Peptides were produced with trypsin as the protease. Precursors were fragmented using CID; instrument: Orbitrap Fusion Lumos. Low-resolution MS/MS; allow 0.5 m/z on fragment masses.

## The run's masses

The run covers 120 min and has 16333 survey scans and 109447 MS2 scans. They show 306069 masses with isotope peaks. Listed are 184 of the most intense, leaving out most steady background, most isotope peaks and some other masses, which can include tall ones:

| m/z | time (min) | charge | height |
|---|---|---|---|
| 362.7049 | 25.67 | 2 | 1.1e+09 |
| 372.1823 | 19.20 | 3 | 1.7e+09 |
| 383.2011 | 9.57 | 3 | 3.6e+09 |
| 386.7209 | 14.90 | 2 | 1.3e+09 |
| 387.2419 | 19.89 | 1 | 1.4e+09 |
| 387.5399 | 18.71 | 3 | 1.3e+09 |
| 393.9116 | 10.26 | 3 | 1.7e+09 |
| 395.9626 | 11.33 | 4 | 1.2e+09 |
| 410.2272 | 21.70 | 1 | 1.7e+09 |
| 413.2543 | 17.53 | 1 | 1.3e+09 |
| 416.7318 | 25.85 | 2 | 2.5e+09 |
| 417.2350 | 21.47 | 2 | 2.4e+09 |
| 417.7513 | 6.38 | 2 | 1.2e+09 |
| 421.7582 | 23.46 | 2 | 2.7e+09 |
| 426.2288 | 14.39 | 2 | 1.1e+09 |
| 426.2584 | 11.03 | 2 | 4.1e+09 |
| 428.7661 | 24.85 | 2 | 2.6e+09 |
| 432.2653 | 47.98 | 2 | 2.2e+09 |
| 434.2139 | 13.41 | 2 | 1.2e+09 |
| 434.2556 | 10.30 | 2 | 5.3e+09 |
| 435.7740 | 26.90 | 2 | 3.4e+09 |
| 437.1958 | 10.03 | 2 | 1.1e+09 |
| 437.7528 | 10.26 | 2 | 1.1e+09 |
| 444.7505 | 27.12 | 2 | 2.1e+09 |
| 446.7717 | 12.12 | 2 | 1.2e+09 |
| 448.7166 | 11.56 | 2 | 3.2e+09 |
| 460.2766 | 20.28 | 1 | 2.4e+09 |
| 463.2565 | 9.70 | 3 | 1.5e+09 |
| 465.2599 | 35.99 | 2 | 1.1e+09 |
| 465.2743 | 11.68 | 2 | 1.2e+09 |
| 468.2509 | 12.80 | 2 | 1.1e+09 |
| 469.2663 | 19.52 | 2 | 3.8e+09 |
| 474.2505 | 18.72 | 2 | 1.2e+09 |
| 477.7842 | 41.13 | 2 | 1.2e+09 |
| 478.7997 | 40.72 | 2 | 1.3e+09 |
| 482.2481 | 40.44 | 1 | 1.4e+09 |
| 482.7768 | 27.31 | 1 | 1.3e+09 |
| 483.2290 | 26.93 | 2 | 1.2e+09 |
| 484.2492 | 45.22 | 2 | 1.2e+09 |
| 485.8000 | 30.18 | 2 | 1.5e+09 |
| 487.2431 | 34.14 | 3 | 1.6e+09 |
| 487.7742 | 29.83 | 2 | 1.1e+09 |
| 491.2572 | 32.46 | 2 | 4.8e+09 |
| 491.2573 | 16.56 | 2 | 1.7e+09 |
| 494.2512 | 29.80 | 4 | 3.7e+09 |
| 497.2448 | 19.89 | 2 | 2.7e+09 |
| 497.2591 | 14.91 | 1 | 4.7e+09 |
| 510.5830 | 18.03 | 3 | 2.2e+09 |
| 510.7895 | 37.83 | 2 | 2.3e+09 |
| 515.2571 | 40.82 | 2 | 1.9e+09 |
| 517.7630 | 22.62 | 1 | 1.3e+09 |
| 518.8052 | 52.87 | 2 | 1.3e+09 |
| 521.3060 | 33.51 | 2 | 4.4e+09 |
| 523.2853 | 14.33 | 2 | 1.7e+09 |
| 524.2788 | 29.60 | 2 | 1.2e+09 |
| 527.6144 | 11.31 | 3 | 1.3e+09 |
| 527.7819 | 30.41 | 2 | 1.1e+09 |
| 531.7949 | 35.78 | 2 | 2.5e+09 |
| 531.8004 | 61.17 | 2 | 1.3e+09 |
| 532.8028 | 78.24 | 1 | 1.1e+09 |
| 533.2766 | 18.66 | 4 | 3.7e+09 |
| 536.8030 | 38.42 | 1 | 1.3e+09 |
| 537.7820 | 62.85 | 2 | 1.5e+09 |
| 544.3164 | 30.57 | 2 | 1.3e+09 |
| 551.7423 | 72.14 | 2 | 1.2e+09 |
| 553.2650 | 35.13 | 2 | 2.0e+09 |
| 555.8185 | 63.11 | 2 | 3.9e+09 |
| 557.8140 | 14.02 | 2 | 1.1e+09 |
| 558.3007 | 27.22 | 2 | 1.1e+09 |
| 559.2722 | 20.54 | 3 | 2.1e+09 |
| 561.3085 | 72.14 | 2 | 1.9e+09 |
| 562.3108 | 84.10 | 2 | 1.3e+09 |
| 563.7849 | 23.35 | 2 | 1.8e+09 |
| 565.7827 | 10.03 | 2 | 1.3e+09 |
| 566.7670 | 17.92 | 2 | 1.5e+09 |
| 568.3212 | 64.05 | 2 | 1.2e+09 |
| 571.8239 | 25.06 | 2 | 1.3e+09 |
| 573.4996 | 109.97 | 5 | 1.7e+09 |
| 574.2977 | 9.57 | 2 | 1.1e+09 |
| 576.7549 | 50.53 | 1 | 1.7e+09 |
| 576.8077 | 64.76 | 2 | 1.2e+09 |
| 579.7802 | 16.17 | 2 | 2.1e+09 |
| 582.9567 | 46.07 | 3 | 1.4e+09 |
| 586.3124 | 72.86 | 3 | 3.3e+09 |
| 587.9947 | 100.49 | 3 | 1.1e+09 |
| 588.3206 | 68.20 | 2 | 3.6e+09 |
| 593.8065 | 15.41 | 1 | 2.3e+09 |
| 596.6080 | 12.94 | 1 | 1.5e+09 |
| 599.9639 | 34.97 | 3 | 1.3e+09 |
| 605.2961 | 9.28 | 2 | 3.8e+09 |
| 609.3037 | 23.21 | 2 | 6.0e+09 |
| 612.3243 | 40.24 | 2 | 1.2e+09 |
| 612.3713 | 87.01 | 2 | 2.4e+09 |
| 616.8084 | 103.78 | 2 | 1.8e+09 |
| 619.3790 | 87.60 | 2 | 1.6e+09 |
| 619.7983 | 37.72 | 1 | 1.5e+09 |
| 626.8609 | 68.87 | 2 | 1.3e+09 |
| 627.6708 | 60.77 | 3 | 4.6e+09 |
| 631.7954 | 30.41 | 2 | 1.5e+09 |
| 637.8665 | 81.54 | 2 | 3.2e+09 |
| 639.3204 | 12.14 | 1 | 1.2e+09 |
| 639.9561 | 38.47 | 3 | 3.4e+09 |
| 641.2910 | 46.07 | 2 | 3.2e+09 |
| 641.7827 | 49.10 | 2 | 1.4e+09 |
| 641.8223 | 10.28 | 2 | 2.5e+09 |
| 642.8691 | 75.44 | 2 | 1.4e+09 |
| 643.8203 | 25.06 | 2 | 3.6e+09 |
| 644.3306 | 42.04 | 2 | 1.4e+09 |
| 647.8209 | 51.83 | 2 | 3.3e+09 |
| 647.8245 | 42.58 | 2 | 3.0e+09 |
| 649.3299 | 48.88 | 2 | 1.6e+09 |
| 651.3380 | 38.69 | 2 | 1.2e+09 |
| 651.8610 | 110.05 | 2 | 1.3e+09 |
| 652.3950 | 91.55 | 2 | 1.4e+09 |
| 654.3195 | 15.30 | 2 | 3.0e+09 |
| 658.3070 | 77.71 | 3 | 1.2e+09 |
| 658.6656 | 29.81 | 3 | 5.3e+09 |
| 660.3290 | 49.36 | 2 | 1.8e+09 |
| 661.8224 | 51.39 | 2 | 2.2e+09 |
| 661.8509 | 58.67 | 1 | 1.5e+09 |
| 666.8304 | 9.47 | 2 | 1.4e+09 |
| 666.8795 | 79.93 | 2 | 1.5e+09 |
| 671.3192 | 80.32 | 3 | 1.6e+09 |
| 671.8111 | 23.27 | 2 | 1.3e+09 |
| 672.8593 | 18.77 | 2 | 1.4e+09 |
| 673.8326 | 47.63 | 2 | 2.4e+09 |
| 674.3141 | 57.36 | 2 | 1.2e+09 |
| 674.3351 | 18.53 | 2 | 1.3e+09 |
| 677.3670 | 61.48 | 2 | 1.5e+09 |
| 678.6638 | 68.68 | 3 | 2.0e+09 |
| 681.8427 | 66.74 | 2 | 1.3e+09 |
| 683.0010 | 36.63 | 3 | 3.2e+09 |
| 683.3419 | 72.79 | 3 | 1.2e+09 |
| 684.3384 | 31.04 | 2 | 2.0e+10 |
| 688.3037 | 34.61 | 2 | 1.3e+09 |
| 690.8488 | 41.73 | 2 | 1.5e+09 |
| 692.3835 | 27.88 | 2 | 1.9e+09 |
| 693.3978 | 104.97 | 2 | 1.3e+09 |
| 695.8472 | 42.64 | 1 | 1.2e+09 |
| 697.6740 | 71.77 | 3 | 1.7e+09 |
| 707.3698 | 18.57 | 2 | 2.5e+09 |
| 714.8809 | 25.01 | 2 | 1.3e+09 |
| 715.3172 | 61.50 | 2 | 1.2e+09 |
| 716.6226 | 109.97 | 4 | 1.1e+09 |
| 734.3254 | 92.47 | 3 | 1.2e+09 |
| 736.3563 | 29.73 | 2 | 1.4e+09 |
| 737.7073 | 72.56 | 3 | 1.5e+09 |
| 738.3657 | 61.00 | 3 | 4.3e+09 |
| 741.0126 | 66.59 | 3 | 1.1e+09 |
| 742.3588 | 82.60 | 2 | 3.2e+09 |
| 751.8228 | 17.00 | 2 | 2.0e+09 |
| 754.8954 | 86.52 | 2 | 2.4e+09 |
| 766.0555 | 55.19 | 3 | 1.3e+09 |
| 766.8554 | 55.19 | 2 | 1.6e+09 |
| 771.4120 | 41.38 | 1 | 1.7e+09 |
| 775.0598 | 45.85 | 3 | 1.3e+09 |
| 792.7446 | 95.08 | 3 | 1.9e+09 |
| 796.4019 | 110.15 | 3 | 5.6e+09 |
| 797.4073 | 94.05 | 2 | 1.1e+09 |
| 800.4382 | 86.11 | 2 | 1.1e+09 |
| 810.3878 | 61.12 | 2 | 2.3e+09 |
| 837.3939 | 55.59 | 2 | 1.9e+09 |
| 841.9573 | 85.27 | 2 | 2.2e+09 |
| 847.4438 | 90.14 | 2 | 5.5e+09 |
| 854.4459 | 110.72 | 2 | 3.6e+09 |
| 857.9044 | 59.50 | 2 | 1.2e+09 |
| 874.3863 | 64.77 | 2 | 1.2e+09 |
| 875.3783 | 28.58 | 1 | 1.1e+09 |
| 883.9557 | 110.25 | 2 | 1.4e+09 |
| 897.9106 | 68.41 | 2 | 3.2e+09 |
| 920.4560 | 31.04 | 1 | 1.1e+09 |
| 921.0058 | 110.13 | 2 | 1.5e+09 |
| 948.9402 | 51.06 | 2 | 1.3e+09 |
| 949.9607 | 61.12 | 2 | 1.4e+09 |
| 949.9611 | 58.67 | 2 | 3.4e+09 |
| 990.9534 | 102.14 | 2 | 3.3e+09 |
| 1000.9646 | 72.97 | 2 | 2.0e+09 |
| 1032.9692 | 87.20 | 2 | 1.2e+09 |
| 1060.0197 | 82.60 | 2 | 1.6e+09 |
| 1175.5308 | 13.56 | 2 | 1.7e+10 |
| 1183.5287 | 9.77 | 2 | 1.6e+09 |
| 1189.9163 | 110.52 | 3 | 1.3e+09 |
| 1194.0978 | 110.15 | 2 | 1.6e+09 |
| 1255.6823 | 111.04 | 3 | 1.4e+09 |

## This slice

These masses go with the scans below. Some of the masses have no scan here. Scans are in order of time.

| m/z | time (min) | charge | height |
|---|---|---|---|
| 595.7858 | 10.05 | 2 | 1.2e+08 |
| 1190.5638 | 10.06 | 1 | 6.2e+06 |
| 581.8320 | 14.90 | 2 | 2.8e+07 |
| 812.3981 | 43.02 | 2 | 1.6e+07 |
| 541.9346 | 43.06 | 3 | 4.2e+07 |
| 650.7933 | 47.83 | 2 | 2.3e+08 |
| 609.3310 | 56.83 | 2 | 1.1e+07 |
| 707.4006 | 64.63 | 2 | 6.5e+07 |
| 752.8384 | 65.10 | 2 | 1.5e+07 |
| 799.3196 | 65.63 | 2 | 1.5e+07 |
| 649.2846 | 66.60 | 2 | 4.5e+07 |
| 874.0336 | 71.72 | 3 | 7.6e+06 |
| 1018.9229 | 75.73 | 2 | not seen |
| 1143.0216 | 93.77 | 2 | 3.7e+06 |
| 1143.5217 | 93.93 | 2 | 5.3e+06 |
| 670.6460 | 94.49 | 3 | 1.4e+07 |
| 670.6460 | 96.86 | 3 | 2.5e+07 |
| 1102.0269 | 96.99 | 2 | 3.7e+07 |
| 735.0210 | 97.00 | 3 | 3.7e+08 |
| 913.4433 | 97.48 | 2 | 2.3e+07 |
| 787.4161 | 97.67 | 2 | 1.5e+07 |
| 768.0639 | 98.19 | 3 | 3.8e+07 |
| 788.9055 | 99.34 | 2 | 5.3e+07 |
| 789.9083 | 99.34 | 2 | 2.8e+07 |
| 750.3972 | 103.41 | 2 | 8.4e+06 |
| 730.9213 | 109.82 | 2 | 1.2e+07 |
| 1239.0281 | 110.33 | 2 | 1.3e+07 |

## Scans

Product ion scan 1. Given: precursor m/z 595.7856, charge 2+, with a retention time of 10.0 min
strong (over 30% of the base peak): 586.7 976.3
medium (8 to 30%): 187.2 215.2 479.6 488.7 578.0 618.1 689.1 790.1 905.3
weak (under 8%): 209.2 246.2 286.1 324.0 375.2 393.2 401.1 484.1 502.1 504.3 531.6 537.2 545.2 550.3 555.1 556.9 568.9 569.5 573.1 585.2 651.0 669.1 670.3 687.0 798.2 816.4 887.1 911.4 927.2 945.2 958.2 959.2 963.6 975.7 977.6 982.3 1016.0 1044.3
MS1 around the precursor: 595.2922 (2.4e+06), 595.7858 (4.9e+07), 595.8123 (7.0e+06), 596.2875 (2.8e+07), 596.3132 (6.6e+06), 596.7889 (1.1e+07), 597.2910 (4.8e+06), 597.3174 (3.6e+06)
Hits:
- TIADTANEEAR, probability 99%
Matched peaks: {"a_2": 187.2, "b_2": 215.2, "y_2": 246.2, "b_3": 286.1, "y_3": 375.2, "b_4": 401.1, "y_9-H2O^2+": 479.6, "b_5-H2O": 484.1, "y_9^2+": 488.7, "b_5": 502.1, "y_4": 504.3, "b_6-H2O": 555.1, "b_6": 573.1, "precursor-H2O^2+": 586.7, "y_5": 618.1, "b_7": 687.0, "y_6": 689.1, "y_7": 790.1, "b_8-H2O": 798.2, "y_8": 905.3, "b_9": 945.2, "y_9-H2O": 958.2, "y_9-H2O isotope": 959.2, "y_9": 976.3}

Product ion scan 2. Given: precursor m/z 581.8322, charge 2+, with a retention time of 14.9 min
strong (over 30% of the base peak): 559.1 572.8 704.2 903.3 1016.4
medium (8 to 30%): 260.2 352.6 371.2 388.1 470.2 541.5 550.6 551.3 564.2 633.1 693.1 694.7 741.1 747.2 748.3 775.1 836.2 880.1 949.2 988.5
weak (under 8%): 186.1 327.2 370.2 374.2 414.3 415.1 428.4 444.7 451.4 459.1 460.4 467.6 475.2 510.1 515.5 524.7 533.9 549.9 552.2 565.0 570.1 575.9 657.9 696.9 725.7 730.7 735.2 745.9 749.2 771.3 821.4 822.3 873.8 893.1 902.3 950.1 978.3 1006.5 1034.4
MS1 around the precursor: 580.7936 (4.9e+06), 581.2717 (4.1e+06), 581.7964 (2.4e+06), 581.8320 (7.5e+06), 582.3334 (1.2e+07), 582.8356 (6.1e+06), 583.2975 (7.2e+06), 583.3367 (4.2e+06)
Hits:
- RLAEYAAQIK, probability 99%
Matched peaks: {"y_2": 260.2, "b_6^2+": 352.6, "y_3-H2O": 370.2, "y_3-NH3": 371.2, "y_3": 388.1, "y_4": 459.1, "b_4": 470.2, "precursor-H2O^2+": 572.8, "b_5": 633.1, "y_6": 693.1, "b_6": 704.2, "a_7": 747.2, "b_7": 775.1, "b_8": 903.3, "y_9-H2O or a_9": 988.5, "y_9": 1006.5, "b_9": 1016.4}

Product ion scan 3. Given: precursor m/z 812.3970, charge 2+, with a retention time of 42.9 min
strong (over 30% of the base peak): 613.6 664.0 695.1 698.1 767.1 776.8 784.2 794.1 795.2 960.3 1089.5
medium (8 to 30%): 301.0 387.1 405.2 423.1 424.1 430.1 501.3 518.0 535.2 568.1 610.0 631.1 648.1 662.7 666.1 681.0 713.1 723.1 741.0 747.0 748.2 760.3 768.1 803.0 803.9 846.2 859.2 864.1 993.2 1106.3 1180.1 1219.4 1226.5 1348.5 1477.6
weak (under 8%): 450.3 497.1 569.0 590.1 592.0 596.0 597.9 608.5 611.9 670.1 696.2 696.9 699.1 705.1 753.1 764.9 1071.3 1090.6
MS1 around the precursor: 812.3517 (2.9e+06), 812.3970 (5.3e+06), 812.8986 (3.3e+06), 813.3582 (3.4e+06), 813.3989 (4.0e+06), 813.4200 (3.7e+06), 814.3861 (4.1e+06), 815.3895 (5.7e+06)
Hits:
- AYYHETVEILEEK, probability 99%
Matched peaks: {"y_3-H2O": 387.1, "y_3": 405.2, "y_7^2+": 430.1, "b_8^2+": 497.1, "y_4": 518.0, "b_4": 535.2, "y_10^2+": 613.6, "y_5": 631.1, "b_5": 664.0, "y_11^2+": 695.1, "b_6-H2O": 747.0, "y_6": 760.3, "b_6": 764.9, "y_12^2+": 776.8, "precursor-H2O^2+": 803.0, "b_7-H2O": 846.2, "y_7": 859.2, "b_7": 864.1, "y_8": 960.3, "b_8": 993.2, "y_9-H2O": 1071.3, "y_9": 1089.5, "y_9 isotope": 1090.6, "b_9": 1106.3, "b_10": 1219.4, "y_10": 1226.5, "b_11": 1348.5, "b_12": 1477.6}

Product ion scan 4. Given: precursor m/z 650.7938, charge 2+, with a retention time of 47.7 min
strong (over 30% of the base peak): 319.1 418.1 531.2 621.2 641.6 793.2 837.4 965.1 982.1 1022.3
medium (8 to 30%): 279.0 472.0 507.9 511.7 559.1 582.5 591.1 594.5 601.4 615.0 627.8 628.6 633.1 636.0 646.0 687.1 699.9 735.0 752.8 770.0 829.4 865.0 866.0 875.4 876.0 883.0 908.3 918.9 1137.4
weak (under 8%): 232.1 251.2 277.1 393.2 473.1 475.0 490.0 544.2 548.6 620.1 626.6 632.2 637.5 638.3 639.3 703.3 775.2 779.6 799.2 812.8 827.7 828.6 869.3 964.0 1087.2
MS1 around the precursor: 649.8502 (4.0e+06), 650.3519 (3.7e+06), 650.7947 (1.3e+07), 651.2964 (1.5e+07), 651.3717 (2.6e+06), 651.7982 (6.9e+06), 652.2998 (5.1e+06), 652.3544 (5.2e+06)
Hits:
- YDNDFDLVSGR, probability 99%
Matched peaks: {"y_2": 232.1, "b_2": 279.0, "y_3": 319.1, "b_3": 393.2, "y_4": 418.1, "b_4-H2O": 490.0, "b_4": 507.9, "y_9^2+": 511.7, "y_5": 531.2, "precursor-H2O^2+": 641.6, "y_6": 646.0, "b_6": 770.0, "y_7-H2O": 775.2, "y_7": 793.2, "b_7-H2O": 865.0, "b_7-NH3": 866.0, "b_7": 883.0, "y_8": 908.3, "b_8-NH3": 965.1, "b_8": 982.1, "y_9": 1022.3, "y_10": 1137.4}

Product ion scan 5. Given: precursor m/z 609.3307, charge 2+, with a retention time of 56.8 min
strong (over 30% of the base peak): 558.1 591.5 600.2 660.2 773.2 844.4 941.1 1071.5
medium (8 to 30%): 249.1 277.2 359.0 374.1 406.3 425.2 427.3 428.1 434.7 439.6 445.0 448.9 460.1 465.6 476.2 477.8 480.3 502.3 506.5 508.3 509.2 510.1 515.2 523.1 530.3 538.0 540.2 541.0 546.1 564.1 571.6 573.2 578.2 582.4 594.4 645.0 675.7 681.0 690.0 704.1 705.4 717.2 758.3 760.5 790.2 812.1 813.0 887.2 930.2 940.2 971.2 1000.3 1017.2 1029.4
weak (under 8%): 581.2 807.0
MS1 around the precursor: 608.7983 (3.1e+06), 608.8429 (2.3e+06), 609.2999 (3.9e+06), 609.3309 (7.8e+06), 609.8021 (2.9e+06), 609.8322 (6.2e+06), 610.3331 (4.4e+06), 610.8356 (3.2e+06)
Hits:
- GMGQAISIELAK, probability 99%
Matched peaks: {"b_4": 374.1, "b_5-NH3": 428.1, "b_5": 445.0, "y_4": 460.1, "y_10^2+": 515.2, "b_6-H2O": 540.2, "b_6": 558.1, "y_5": 573.2, "y_11^2+": 581.2, "precursor-H2O^2+": 600.2, "b_7": 645.0, "y_6": 660.2, "b_8": 758.3, "y_7": 773.2, "y_8": 844.4, "b_9": 887.2, "b_10": 1000.3, "y_10": 1029.4, "b_11": 1071.5}

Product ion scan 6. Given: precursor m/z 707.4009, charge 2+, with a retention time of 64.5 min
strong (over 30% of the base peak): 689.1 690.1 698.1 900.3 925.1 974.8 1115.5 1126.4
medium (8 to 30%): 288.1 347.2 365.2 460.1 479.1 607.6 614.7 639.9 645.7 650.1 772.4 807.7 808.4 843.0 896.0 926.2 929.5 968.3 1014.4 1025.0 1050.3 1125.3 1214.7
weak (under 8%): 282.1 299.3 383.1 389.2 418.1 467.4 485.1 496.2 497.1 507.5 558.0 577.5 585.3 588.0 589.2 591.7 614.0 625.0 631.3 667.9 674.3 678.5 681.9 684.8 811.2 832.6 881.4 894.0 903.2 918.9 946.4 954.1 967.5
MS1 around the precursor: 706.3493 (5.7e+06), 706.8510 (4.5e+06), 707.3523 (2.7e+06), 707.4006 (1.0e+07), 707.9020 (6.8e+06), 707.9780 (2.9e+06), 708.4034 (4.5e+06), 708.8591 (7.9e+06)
Hits:
- QAVTNPETIISIK, probability 99%
Matched peaks: {"b_3-NH3": 282.1, "y_3": 347.2, "b_4-NH3": 383.1, "y_4": 460.1, "b_5-H2O": 496.2, "y_6": 674.3, "precursor-H2O^2+": 698.1, "y_8": 900.3, "y_9": 1014.4, "b_10-NH3": 1050.3, "y_10": 1115.5, "y_11": 1214.7}

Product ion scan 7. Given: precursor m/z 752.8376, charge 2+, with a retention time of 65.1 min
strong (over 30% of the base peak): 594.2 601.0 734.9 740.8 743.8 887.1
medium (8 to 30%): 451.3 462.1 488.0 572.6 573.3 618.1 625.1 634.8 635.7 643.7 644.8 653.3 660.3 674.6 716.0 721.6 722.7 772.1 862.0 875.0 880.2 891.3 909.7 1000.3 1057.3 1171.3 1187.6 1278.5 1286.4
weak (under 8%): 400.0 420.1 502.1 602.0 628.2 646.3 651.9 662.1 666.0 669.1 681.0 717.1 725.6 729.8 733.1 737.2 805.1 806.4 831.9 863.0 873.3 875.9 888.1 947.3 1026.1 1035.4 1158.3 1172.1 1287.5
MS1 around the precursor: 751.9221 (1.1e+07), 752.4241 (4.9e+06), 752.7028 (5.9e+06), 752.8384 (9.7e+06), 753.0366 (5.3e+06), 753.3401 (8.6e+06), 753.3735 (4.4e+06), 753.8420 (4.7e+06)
Hits:
- AFDNGIDFYDTAR, probability 99%
Matched peaks: {"a_4": 420.1, "y_4": 462.1, "b_5-NH3": 488.0, "b_6": 618.1, "y_5": 625.1, "y_11^2+": 643.7, "b_7-NH3": 716.0, "b_7": 733.1, "precursor-H2O^2+": 743.8, "y_6": 772.1, "b_8": 880.2, "y_7": 887.1, "y_7 isotope": 888.1, "y_8": 1000.3, "y_9": 1057.3, "b_10": 1158.3, "y_10": 1171.3, "y_11": 1286.4, "y_11 isotope": 1287.5}

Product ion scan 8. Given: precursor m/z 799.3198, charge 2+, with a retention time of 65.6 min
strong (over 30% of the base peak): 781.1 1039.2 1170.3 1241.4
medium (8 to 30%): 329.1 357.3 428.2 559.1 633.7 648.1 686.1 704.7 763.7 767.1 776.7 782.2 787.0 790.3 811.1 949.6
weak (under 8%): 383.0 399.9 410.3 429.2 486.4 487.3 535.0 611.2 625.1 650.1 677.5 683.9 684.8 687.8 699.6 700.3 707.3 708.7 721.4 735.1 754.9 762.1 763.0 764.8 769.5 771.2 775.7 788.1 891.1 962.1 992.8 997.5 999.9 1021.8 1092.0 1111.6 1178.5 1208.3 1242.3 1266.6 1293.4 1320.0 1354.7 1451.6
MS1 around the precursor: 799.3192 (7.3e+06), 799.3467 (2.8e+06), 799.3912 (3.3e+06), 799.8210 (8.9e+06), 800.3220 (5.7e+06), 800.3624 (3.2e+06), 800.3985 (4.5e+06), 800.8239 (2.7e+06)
Hits:
- AGDIAMC(nem)YC(nem)DASK, probability 99%
Matched peaks: {"a_4": 329.1, "b_4": 357.3, "b_5-H2O": 410.3, "b_5": 428.2, "b_5 isotope": 429.2, "b_6": 559.1, "y_5": 648.1, "y_12^2+": 763.7, "b_7": 787.0, "b_7 isotope": 788.1, "precursor-H2O^2+": 790.3, "y_6": 811.1, "y_7": 1039.2, "y_8": 1170.3, "b_9": 1178.5, "y_9": 1241.4, "y_9 isotope": 1242.3, "b_10": 1293.4}

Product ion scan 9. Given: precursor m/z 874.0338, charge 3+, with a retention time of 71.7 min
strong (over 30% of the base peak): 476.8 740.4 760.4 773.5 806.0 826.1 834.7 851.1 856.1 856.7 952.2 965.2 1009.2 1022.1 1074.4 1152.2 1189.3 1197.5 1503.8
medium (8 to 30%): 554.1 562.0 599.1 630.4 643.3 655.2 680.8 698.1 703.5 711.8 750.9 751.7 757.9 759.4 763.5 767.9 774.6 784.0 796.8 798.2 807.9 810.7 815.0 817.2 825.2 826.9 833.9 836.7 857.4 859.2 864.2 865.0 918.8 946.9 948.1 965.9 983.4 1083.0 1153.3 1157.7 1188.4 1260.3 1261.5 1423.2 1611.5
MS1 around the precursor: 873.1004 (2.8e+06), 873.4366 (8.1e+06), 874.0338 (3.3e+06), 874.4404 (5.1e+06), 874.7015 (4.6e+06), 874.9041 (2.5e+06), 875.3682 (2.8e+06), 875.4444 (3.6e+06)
Hits:
- MNADYDHVQWYGMGPAETYTDR, probability 99%
Matched peaks: {"y_8^2+": 476.8, "y_4": 554.1, "y_11^2+": 599.1, "y_5": 655.2, "y_12^2+": 680.8, "b_12^2+": 740.4, "y_13^2+": 773.5, "b_13^2+": 806.0, "b_14^2+": 834.7, "b_16^2+": 918.8, "y_8": 952.2, "b_17^2+": 983.4, "y_9": 1009.2, "b_9": 1074.4, "y_19^2+": 1152.2, "y_20^2+": 1188.4, "y_11": 1197.5, "b_10": 1260.3, "b_13": 1611.5}

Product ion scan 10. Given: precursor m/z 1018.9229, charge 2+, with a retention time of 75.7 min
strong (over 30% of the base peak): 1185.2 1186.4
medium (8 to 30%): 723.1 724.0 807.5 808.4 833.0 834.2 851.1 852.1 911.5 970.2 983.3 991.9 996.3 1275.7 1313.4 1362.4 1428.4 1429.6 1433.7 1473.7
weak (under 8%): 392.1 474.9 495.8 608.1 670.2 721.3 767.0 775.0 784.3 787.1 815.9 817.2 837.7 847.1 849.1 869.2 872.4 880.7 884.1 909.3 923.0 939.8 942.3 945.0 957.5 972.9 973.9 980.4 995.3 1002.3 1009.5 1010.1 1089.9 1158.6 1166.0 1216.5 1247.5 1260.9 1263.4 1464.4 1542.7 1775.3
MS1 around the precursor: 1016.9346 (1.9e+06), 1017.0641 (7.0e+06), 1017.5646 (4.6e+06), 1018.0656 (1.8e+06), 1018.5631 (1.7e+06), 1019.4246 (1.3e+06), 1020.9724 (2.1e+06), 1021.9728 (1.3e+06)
Hits:
- TDDYLDQPC(nem)C(nem)ETINR with an M+1 precursor, probability 60%
- none of these, probability 40%
Matched peaks: {"b_5": 608.1, "b_6": 723.1, "b_7-H2O": 833.0, "b_7-NH3": 834.2, "b_7": 851.1, "b_7 isotope": 852.1, "precursor-H2O^2+": 1009.5, "y_8": 1185.2, "y_9": 1313.4, "y_10": 1428.4}

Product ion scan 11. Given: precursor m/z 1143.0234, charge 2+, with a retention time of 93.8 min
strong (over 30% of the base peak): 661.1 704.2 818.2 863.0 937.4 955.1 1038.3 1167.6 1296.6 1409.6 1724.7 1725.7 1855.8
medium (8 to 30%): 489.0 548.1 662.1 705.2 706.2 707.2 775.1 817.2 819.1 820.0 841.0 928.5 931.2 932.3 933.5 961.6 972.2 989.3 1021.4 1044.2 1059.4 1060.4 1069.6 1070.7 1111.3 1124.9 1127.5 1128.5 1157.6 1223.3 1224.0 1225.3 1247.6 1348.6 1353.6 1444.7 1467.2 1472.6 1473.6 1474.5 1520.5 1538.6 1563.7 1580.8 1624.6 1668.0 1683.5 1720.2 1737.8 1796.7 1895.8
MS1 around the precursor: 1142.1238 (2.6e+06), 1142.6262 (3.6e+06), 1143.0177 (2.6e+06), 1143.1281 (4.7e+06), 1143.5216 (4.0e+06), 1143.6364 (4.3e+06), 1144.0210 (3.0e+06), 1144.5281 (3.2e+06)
Hits:
- MNAIMGEEIEETGDYIVNEK, probability 99%
Matched peaks: {"y_15^2+": 863.0, "y_16^2+": 928.5, "y_8": 937.4, "b_9": 989.3, "y_9-NH3": 1021.4, "y_9": 1038.3, "y_10": 1167.6, "b_11": 1247.6, "y_11": 1296.6, "b_12": 1348.6, "y_12": 1409.6, "b_14": 1520.5, "y_13": 1538.6, "b_15": 1683.5, "y_15": 1724.7, "b_16": 1796.7, "y_16": 1855.8, "b_17": 1895.8}

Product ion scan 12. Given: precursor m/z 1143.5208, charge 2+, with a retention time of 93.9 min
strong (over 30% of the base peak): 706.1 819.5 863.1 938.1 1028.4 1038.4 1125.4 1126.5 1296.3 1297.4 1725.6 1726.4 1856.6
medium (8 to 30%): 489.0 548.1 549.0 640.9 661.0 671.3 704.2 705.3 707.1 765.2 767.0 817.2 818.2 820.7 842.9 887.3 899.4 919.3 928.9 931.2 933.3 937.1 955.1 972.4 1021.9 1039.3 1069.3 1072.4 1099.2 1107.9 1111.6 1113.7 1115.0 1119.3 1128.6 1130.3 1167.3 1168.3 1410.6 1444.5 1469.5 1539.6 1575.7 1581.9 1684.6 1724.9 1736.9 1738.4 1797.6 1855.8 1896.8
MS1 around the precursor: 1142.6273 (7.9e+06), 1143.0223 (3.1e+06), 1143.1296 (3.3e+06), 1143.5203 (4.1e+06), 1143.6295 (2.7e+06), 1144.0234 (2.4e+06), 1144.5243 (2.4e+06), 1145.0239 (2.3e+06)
Relative to scan 11, the neutral mass is about 0.99 Da heavier. Shared peaks include scan 11's y_9, y_10, y_11, y_15, y_15^2+ and y_16.
Hits:
- MN(deam)AIMGEEIEETGDYIVNEK, probability 55%
- MNAIMGEEIEETGDYIVNEK with an M+1 precursor, probability 30%
- none of these, probability 15%
Matched peaks (first sequence): {"y_4": 489.0, "y_6": 765.2, "y_15^2+": 863.1, "b_9-H2O": 972.4, "y_9": 1038.4, "y_9 isotope": 1039.3, "b_10": 1119.3, "y_10": 1167.3, "y_11": 1296.3, "y_11 isotope": 1297.4, "b_15": 1684.6, "y_15": 1724.9, "b_16": 1797.6, "y_16": 1855.8, "b_17": 1896.8}

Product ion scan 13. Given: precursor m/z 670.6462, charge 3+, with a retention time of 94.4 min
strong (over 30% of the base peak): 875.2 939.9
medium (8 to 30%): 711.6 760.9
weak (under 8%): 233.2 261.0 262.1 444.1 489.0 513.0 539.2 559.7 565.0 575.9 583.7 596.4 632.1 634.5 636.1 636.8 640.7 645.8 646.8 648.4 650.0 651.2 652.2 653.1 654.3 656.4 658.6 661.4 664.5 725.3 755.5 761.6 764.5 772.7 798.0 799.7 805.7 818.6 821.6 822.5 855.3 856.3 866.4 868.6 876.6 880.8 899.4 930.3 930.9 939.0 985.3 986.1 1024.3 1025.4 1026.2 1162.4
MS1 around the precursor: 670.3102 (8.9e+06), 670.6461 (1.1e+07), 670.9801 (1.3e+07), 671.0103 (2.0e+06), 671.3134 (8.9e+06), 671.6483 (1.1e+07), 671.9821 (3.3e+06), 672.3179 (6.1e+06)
Hits:
- MEC(nem)VMEHPYILIYDK with an M+1 precursor, probability 99%
Matched peaks: {"a_2": 233.2, "b_2": 261.0, "y_8^2+": 513.0, "y_13^3+": 583.7, "y_10^2+": 645.8, "y_11^2+": 711.6, "y_12^2+": 760.9, "y_13^2+": 875.2, "y_14^2+": 939.9}

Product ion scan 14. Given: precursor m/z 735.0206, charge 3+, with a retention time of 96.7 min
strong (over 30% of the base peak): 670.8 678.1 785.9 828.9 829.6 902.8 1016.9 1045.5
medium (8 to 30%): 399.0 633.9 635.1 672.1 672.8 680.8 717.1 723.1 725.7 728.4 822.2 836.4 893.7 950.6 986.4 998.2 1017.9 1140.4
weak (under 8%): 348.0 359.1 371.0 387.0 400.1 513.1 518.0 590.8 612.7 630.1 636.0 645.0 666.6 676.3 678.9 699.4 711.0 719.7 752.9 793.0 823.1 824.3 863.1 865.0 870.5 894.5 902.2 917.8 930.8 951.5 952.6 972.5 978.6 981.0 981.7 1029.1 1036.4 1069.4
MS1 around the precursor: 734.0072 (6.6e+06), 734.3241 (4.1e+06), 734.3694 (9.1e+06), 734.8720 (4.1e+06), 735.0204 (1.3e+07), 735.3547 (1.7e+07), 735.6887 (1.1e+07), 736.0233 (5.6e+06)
Hits:
- LGC(nem)FSDDAPWSGTLDRPLK, probability 99%
Matched peaks: {"b_3": 399.0, "b_3 isotope": 400.1, "y_12^2+": 670.8, "b_13-H2O^2+": 723.1, "y_13^2+": 728.4, "y_14^2+": 785.9, "y_15^2+": 829.6, "y_16^2+": 902.8, "b_17^2+": 972.5, "y_9": 986.4, "y_17^2+": 1016.9, "b_18^2+": 1029.1, "y_18^2+": 1045.5}

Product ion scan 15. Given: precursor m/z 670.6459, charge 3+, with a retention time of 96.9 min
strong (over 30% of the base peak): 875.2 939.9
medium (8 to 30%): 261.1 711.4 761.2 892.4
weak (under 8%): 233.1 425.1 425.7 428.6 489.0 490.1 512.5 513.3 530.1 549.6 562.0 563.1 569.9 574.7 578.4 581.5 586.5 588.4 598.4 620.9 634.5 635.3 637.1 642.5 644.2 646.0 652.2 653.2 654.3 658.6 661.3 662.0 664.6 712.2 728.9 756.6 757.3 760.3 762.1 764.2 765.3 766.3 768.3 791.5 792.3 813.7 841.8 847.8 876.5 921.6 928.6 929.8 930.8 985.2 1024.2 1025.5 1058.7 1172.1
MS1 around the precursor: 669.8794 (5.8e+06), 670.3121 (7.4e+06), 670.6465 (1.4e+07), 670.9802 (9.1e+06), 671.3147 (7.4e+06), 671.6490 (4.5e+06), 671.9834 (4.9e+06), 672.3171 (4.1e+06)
Hits:
- MEC(nem)VMEHPYILIYDK with an M+1 precursor, probability 99%
Matched peaks: {"a_2": 233.1, "b_2": 261.1, "b_3": 489.0, "precursor-H2O^3+": 664.6, "y_11^2+": 711.4, "y_12^2+": 761.2, "y_13^2+": 875.2, "y_14^2+": 939.9, "b_7": 985.2}

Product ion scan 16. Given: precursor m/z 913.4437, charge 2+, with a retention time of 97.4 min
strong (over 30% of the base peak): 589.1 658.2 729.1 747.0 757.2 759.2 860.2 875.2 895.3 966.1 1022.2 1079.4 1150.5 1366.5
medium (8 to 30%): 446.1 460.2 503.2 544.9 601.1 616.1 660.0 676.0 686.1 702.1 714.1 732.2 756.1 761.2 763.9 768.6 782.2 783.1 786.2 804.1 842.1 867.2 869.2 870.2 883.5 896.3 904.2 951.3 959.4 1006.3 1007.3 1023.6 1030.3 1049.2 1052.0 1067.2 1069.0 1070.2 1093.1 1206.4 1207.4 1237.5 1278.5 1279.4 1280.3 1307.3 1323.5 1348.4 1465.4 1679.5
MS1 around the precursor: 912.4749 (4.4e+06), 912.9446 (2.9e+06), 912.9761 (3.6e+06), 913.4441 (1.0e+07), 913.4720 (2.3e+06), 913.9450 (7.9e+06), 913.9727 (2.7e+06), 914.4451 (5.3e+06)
Hits:
- AAFGLSEAGFNTAC(nem)LTK, probability 99%
Matched peaks: {"b_5": 460.2, "y_4": 589.1, "b_7-H2O": 658.2, "y_6": 761.2, "b_9-H2O": 786.2, "b_9": 804.1, "y_7": 875.2, "precursor-H2O^2+": 904.2, "b_10": 951.3, "y_8": 1022.2, "y_9": 1079.4, "y_10": 1150.5, "b_13": 1237.5, "y_11": 1279.4, "y_11 isotope": 1280.3, "y_12-H2O": 1348.4, "y_12": 1366.5, "b_14": 1465.4, "b_16": 1679.5}

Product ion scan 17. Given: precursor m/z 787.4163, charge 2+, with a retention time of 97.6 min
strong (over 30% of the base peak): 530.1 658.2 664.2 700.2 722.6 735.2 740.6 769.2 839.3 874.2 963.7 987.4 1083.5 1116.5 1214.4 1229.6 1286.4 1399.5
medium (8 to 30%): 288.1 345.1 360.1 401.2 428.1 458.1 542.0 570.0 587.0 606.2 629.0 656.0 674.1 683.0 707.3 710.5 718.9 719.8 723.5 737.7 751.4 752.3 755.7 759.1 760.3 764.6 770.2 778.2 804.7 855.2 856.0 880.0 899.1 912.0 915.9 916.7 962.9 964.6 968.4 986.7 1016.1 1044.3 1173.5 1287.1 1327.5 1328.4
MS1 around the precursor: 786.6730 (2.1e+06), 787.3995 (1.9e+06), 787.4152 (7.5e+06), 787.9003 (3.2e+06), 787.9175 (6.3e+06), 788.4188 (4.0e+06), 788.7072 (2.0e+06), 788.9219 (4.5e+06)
Hits:
- MNVLELSEQEIIR, probability 99%
Matched peaks: {"y_2": 288.1, "b_3": 345.1, "y_3": 401.2, "b_4": 458.1, "y_4": 530.1, "b_5-NH3": 570.0, "b_5": 587.0, "y_5": 658.2, "b_6-NH3": 683.0, "b_6": 700.2, "b_7-H2O": 769.2, "precursor-H2O^2+": 778.2, "y_7": 874.2, "b_8-NH3": 899.1, "y_8": 987.4, "b_9": 1044.3, "y_9": 1116.5, "b_10": 1173.5, "y_10": 1229.6, "b_11": 1286.4, "b_12": 1399.5}

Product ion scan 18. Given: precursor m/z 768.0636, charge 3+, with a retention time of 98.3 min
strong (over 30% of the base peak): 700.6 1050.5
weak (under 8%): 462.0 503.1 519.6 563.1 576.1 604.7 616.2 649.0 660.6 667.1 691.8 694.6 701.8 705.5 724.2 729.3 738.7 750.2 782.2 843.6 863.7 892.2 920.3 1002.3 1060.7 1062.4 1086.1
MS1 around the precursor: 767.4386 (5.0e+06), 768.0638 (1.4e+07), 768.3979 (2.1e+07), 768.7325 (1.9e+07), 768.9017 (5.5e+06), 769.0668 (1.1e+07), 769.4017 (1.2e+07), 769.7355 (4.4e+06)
Hits:
- MAPYIYTERN(deam)GIYIIDLQK, probability 90%
Matched peaks: {"y_5": 616.2, "y_17^3+": 700.6, "b_12^2+": 705.5, "y_18^3+": 724.2, "y_13^2+": 782.2, "y_14^2+": 863.7, "y_7": 892.2, "y_15^2+": 920.3, "y_17^2+": 1050.5, "y_18^2+": 1086.1}

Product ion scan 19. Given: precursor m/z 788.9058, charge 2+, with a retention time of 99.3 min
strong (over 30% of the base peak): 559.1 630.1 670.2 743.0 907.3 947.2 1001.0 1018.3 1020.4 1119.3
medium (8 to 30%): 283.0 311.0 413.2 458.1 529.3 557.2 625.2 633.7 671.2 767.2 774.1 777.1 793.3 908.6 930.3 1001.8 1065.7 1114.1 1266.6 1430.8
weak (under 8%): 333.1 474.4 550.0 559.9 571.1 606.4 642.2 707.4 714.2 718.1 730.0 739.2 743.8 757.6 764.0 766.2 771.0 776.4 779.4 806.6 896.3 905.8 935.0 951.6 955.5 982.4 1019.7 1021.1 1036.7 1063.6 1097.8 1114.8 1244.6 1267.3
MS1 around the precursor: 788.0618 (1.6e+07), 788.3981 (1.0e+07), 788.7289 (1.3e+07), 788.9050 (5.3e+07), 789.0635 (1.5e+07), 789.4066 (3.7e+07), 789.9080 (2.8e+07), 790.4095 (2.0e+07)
Hits:
- YFFVLNYAPESVK, probability 99%
Matched peaks: {"a_2": 283.0, "b_2": 311.0, "y_3": 333.1, "b_3": 458.1, "a_4": 529.3, "b_4": 557.2, "y_5": 559.1, "y_6": 630.1, "y_11^2+": 633.7, "a_5": 642.2, "b_5": 670.2, "b_5 isotope": 671.2, "y_12^2+": 707.4, "b_6-H2O": 766.2, "b_6-NH3": 767.2, "y_7": 793.3, "y_8": 907.3, "b_7-NH3": 930.3, "b_7": 947.2, "b_8": 1018.3, "y_9": 1020.4, "y_10": 1119.3, "b_10": 1244.6, "y_11": 1266.6, "b_12": 1430.8}

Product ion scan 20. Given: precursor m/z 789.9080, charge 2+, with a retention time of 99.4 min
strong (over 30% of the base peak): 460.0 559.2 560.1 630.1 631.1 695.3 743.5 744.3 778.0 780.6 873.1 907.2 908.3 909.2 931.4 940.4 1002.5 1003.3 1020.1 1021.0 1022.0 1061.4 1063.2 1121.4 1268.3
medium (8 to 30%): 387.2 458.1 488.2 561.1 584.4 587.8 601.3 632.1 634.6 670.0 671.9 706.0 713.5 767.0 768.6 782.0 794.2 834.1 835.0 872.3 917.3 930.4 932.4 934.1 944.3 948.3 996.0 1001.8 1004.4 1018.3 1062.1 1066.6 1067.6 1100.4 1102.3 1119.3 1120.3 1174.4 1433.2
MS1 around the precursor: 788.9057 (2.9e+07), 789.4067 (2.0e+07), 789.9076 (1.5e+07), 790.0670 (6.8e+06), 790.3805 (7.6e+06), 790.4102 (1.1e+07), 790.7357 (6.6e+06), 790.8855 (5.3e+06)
Hits:
- YFFVLNYAPESVK with an M+2 precursor, probability 50%
- none of these, probability 50%
Matched peaks: {"b_3": 458.1, "y_5": 559.2, "y_6": 630.1, "b_5": 670.0, "precursor-NH3^2+": 780.6, "y_8": 907.2, "b_8": 1018.3, "y_9": 1020.1, "y_9 isotope": 1021.0, "y_10-NH3": 1102.3, "y_10": 1119.3}

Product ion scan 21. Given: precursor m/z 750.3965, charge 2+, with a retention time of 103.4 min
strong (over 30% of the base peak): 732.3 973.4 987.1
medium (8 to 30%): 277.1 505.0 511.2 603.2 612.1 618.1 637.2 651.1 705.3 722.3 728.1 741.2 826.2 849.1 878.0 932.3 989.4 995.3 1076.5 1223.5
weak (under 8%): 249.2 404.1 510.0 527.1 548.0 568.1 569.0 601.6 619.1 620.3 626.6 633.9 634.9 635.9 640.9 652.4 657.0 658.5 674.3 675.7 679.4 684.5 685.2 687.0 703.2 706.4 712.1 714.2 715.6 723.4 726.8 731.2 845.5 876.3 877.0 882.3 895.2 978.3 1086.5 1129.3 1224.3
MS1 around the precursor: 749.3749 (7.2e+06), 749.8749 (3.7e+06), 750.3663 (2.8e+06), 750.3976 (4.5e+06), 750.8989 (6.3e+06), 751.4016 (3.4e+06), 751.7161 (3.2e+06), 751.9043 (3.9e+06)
Hits:
- LYFSGSNLLTWAK, probability 99%
Matched peaks: {"b_2": 277.1, "y_3": 404.1, "y_4": 505.0, "b_4": 511.2, "b_5": 568.1, "y_11-H2O^2+": 603.2, "y_11^2+": 612.1, "y_5": 618.1, "b_6-H2O": 637.2, "y_6-NH3": 714.2, "y_6": 731.2, "precursor-H2O^2+": 741.2, "y_7": 845.5, "b_8": 882.3, "y_8": 932.3, "b_9-NH3": 978.3, "y_9": 989.4, "b_9": 995.3, "y_10": 1076.5, "y_11": 1223.5, "y_11 isotope": 1224.3}

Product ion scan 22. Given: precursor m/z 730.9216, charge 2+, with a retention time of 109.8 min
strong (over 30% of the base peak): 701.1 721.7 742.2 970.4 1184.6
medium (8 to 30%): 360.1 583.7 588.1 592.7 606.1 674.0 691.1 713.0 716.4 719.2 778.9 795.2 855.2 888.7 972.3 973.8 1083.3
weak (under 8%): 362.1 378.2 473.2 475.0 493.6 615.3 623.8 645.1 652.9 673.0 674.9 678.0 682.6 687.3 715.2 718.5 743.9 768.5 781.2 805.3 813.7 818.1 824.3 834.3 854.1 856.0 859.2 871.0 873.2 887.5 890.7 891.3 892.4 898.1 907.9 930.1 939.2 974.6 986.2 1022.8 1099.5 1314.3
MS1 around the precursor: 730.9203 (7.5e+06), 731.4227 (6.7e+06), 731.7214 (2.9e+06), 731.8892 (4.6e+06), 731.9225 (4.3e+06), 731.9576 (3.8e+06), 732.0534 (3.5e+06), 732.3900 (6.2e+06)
Hits:
- IYTLDLPGLIAGSK, probability 99%
Matched peaks: {"b_3-H2O": 360.1, "y_4": 362.1, "b_3": 378.2, "b_4-H2O": 473.2, "y_5": 475.0, "y_12-H2O^2+": 583.7, "y_6 or b_5-H2O": 588.1, "y_12^2+": 592.7, "b_5": 606.1, "y_7": 645.1, "y_13^2+": 674.0, "a_6": 691.1, "b_6-H2O": 701.1, "b_6": 719.2, "precursor-H2O^2+": 721.7, "y_8": 742.2, "y_9 or b_8-H2O": 855.2, "b_8": 873.2, "y_10": 970.4, "b_9": 986.2, "y_11": 1083.3, "b_10": 1099.5, "y_12": 1184.6}

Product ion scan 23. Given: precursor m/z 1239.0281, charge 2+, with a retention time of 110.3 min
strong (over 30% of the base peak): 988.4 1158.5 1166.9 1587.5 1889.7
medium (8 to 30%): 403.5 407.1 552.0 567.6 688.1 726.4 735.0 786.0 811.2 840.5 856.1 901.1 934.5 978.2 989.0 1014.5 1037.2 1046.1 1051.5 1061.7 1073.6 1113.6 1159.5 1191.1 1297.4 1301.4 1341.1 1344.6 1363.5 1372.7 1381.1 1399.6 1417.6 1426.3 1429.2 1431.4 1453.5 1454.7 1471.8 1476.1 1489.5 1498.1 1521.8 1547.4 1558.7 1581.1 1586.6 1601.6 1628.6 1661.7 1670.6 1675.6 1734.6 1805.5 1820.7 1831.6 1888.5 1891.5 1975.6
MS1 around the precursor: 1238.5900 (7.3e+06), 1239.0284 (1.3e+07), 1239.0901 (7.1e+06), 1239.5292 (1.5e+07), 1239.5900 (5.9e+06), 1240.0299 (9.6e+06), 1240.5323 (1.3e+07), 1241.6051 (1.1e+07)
Hits:
- GSWGTVC(nem)DDSWGISDANVVC(nem)R, probability 99%
Matched peaks: {"y_7": 901.1, "y_8": 988.4, "y_10": 1158.5, "y_10 isotope": 1159.5, "y_19^2+": 1166.9, "b_11-H2O": 1301.4, "y_11": 1344.6, "y_12": 1431.4, "b_13": 1489.5, "y_14": 1661.7, "y_15": 1889.7, "b_18": 1975.6}

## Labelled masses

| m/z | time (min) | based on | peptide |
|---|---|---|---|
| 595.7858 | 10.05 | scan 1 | TIADTANEEAR |
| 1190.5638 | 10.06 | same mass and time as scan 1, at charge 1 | TIADTANEEAR |
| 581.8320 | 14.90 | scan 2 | RLAEYAAQIK |
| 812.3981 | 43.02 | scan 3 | AYYHETVEILEEK |
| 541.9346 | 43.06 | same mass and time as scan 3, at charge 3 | AYYHETVEILEEK |
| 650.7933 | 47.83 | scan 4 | YDNDFDLVSGR |
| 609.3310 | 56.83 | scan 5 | GMGQAISIELAK |
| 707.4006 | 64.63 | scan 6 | QAVTNPETIISIK |
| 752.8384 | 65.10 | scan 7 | AFDNGIDFYDTAR |
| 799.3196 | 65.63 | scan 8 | AGDIAMC(nem)YC(nem)DASK |
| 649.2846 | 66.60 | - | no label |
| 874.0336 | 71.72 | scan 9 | MNADYDHVQWYGMGPAETYTDR |
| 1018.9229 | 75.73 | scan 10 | TDDYLDQPC(nem)C(nem)ETINR with an M+1 precursor (uncertain) |
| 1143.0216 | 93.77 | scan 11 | MNAIMGEEIEETGDYIVNEK |
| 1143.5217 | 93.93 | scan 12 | MN(deam)AIMGEEIEETGDYIVNEK (uncertain) |
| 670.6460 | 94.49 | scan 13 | MEC(nem)VMEHPYILIYDK with an M+1 precursor |
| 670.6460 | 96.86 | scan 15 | MEC(nem)VMEHPYILIYDK with an M+1 precursor |
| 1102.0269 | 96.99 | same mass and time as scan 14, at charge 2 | LGC(nem)FSDDAPWSGTLDRPLK |
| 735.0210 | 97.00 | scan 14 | LGC(nem)FSDDAPWSGTLDRPLK |
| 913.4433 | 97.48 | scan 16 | AAFGLSEAGFNTAC(nem)LTK |
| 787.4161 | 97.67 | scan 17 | MNVLELSEQEIIR |
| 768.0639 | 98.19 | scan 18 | MAPYIYTERN(deam)GIYIIDLQK |
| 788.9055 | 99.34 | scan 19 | YFFVLNYAPESVK |
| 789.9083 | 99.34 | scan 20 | YFFVLNYAPESVK with an M+2 precursor (uncertain) |
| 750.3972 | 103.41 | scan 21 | LYFSGSNLLTWAK |
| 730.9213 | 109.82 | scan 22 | IYTLDLPGLIAGSK |
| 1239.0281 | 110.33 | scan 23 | GSWGTVC(nem)DDSWGISDANVVC(nem)R |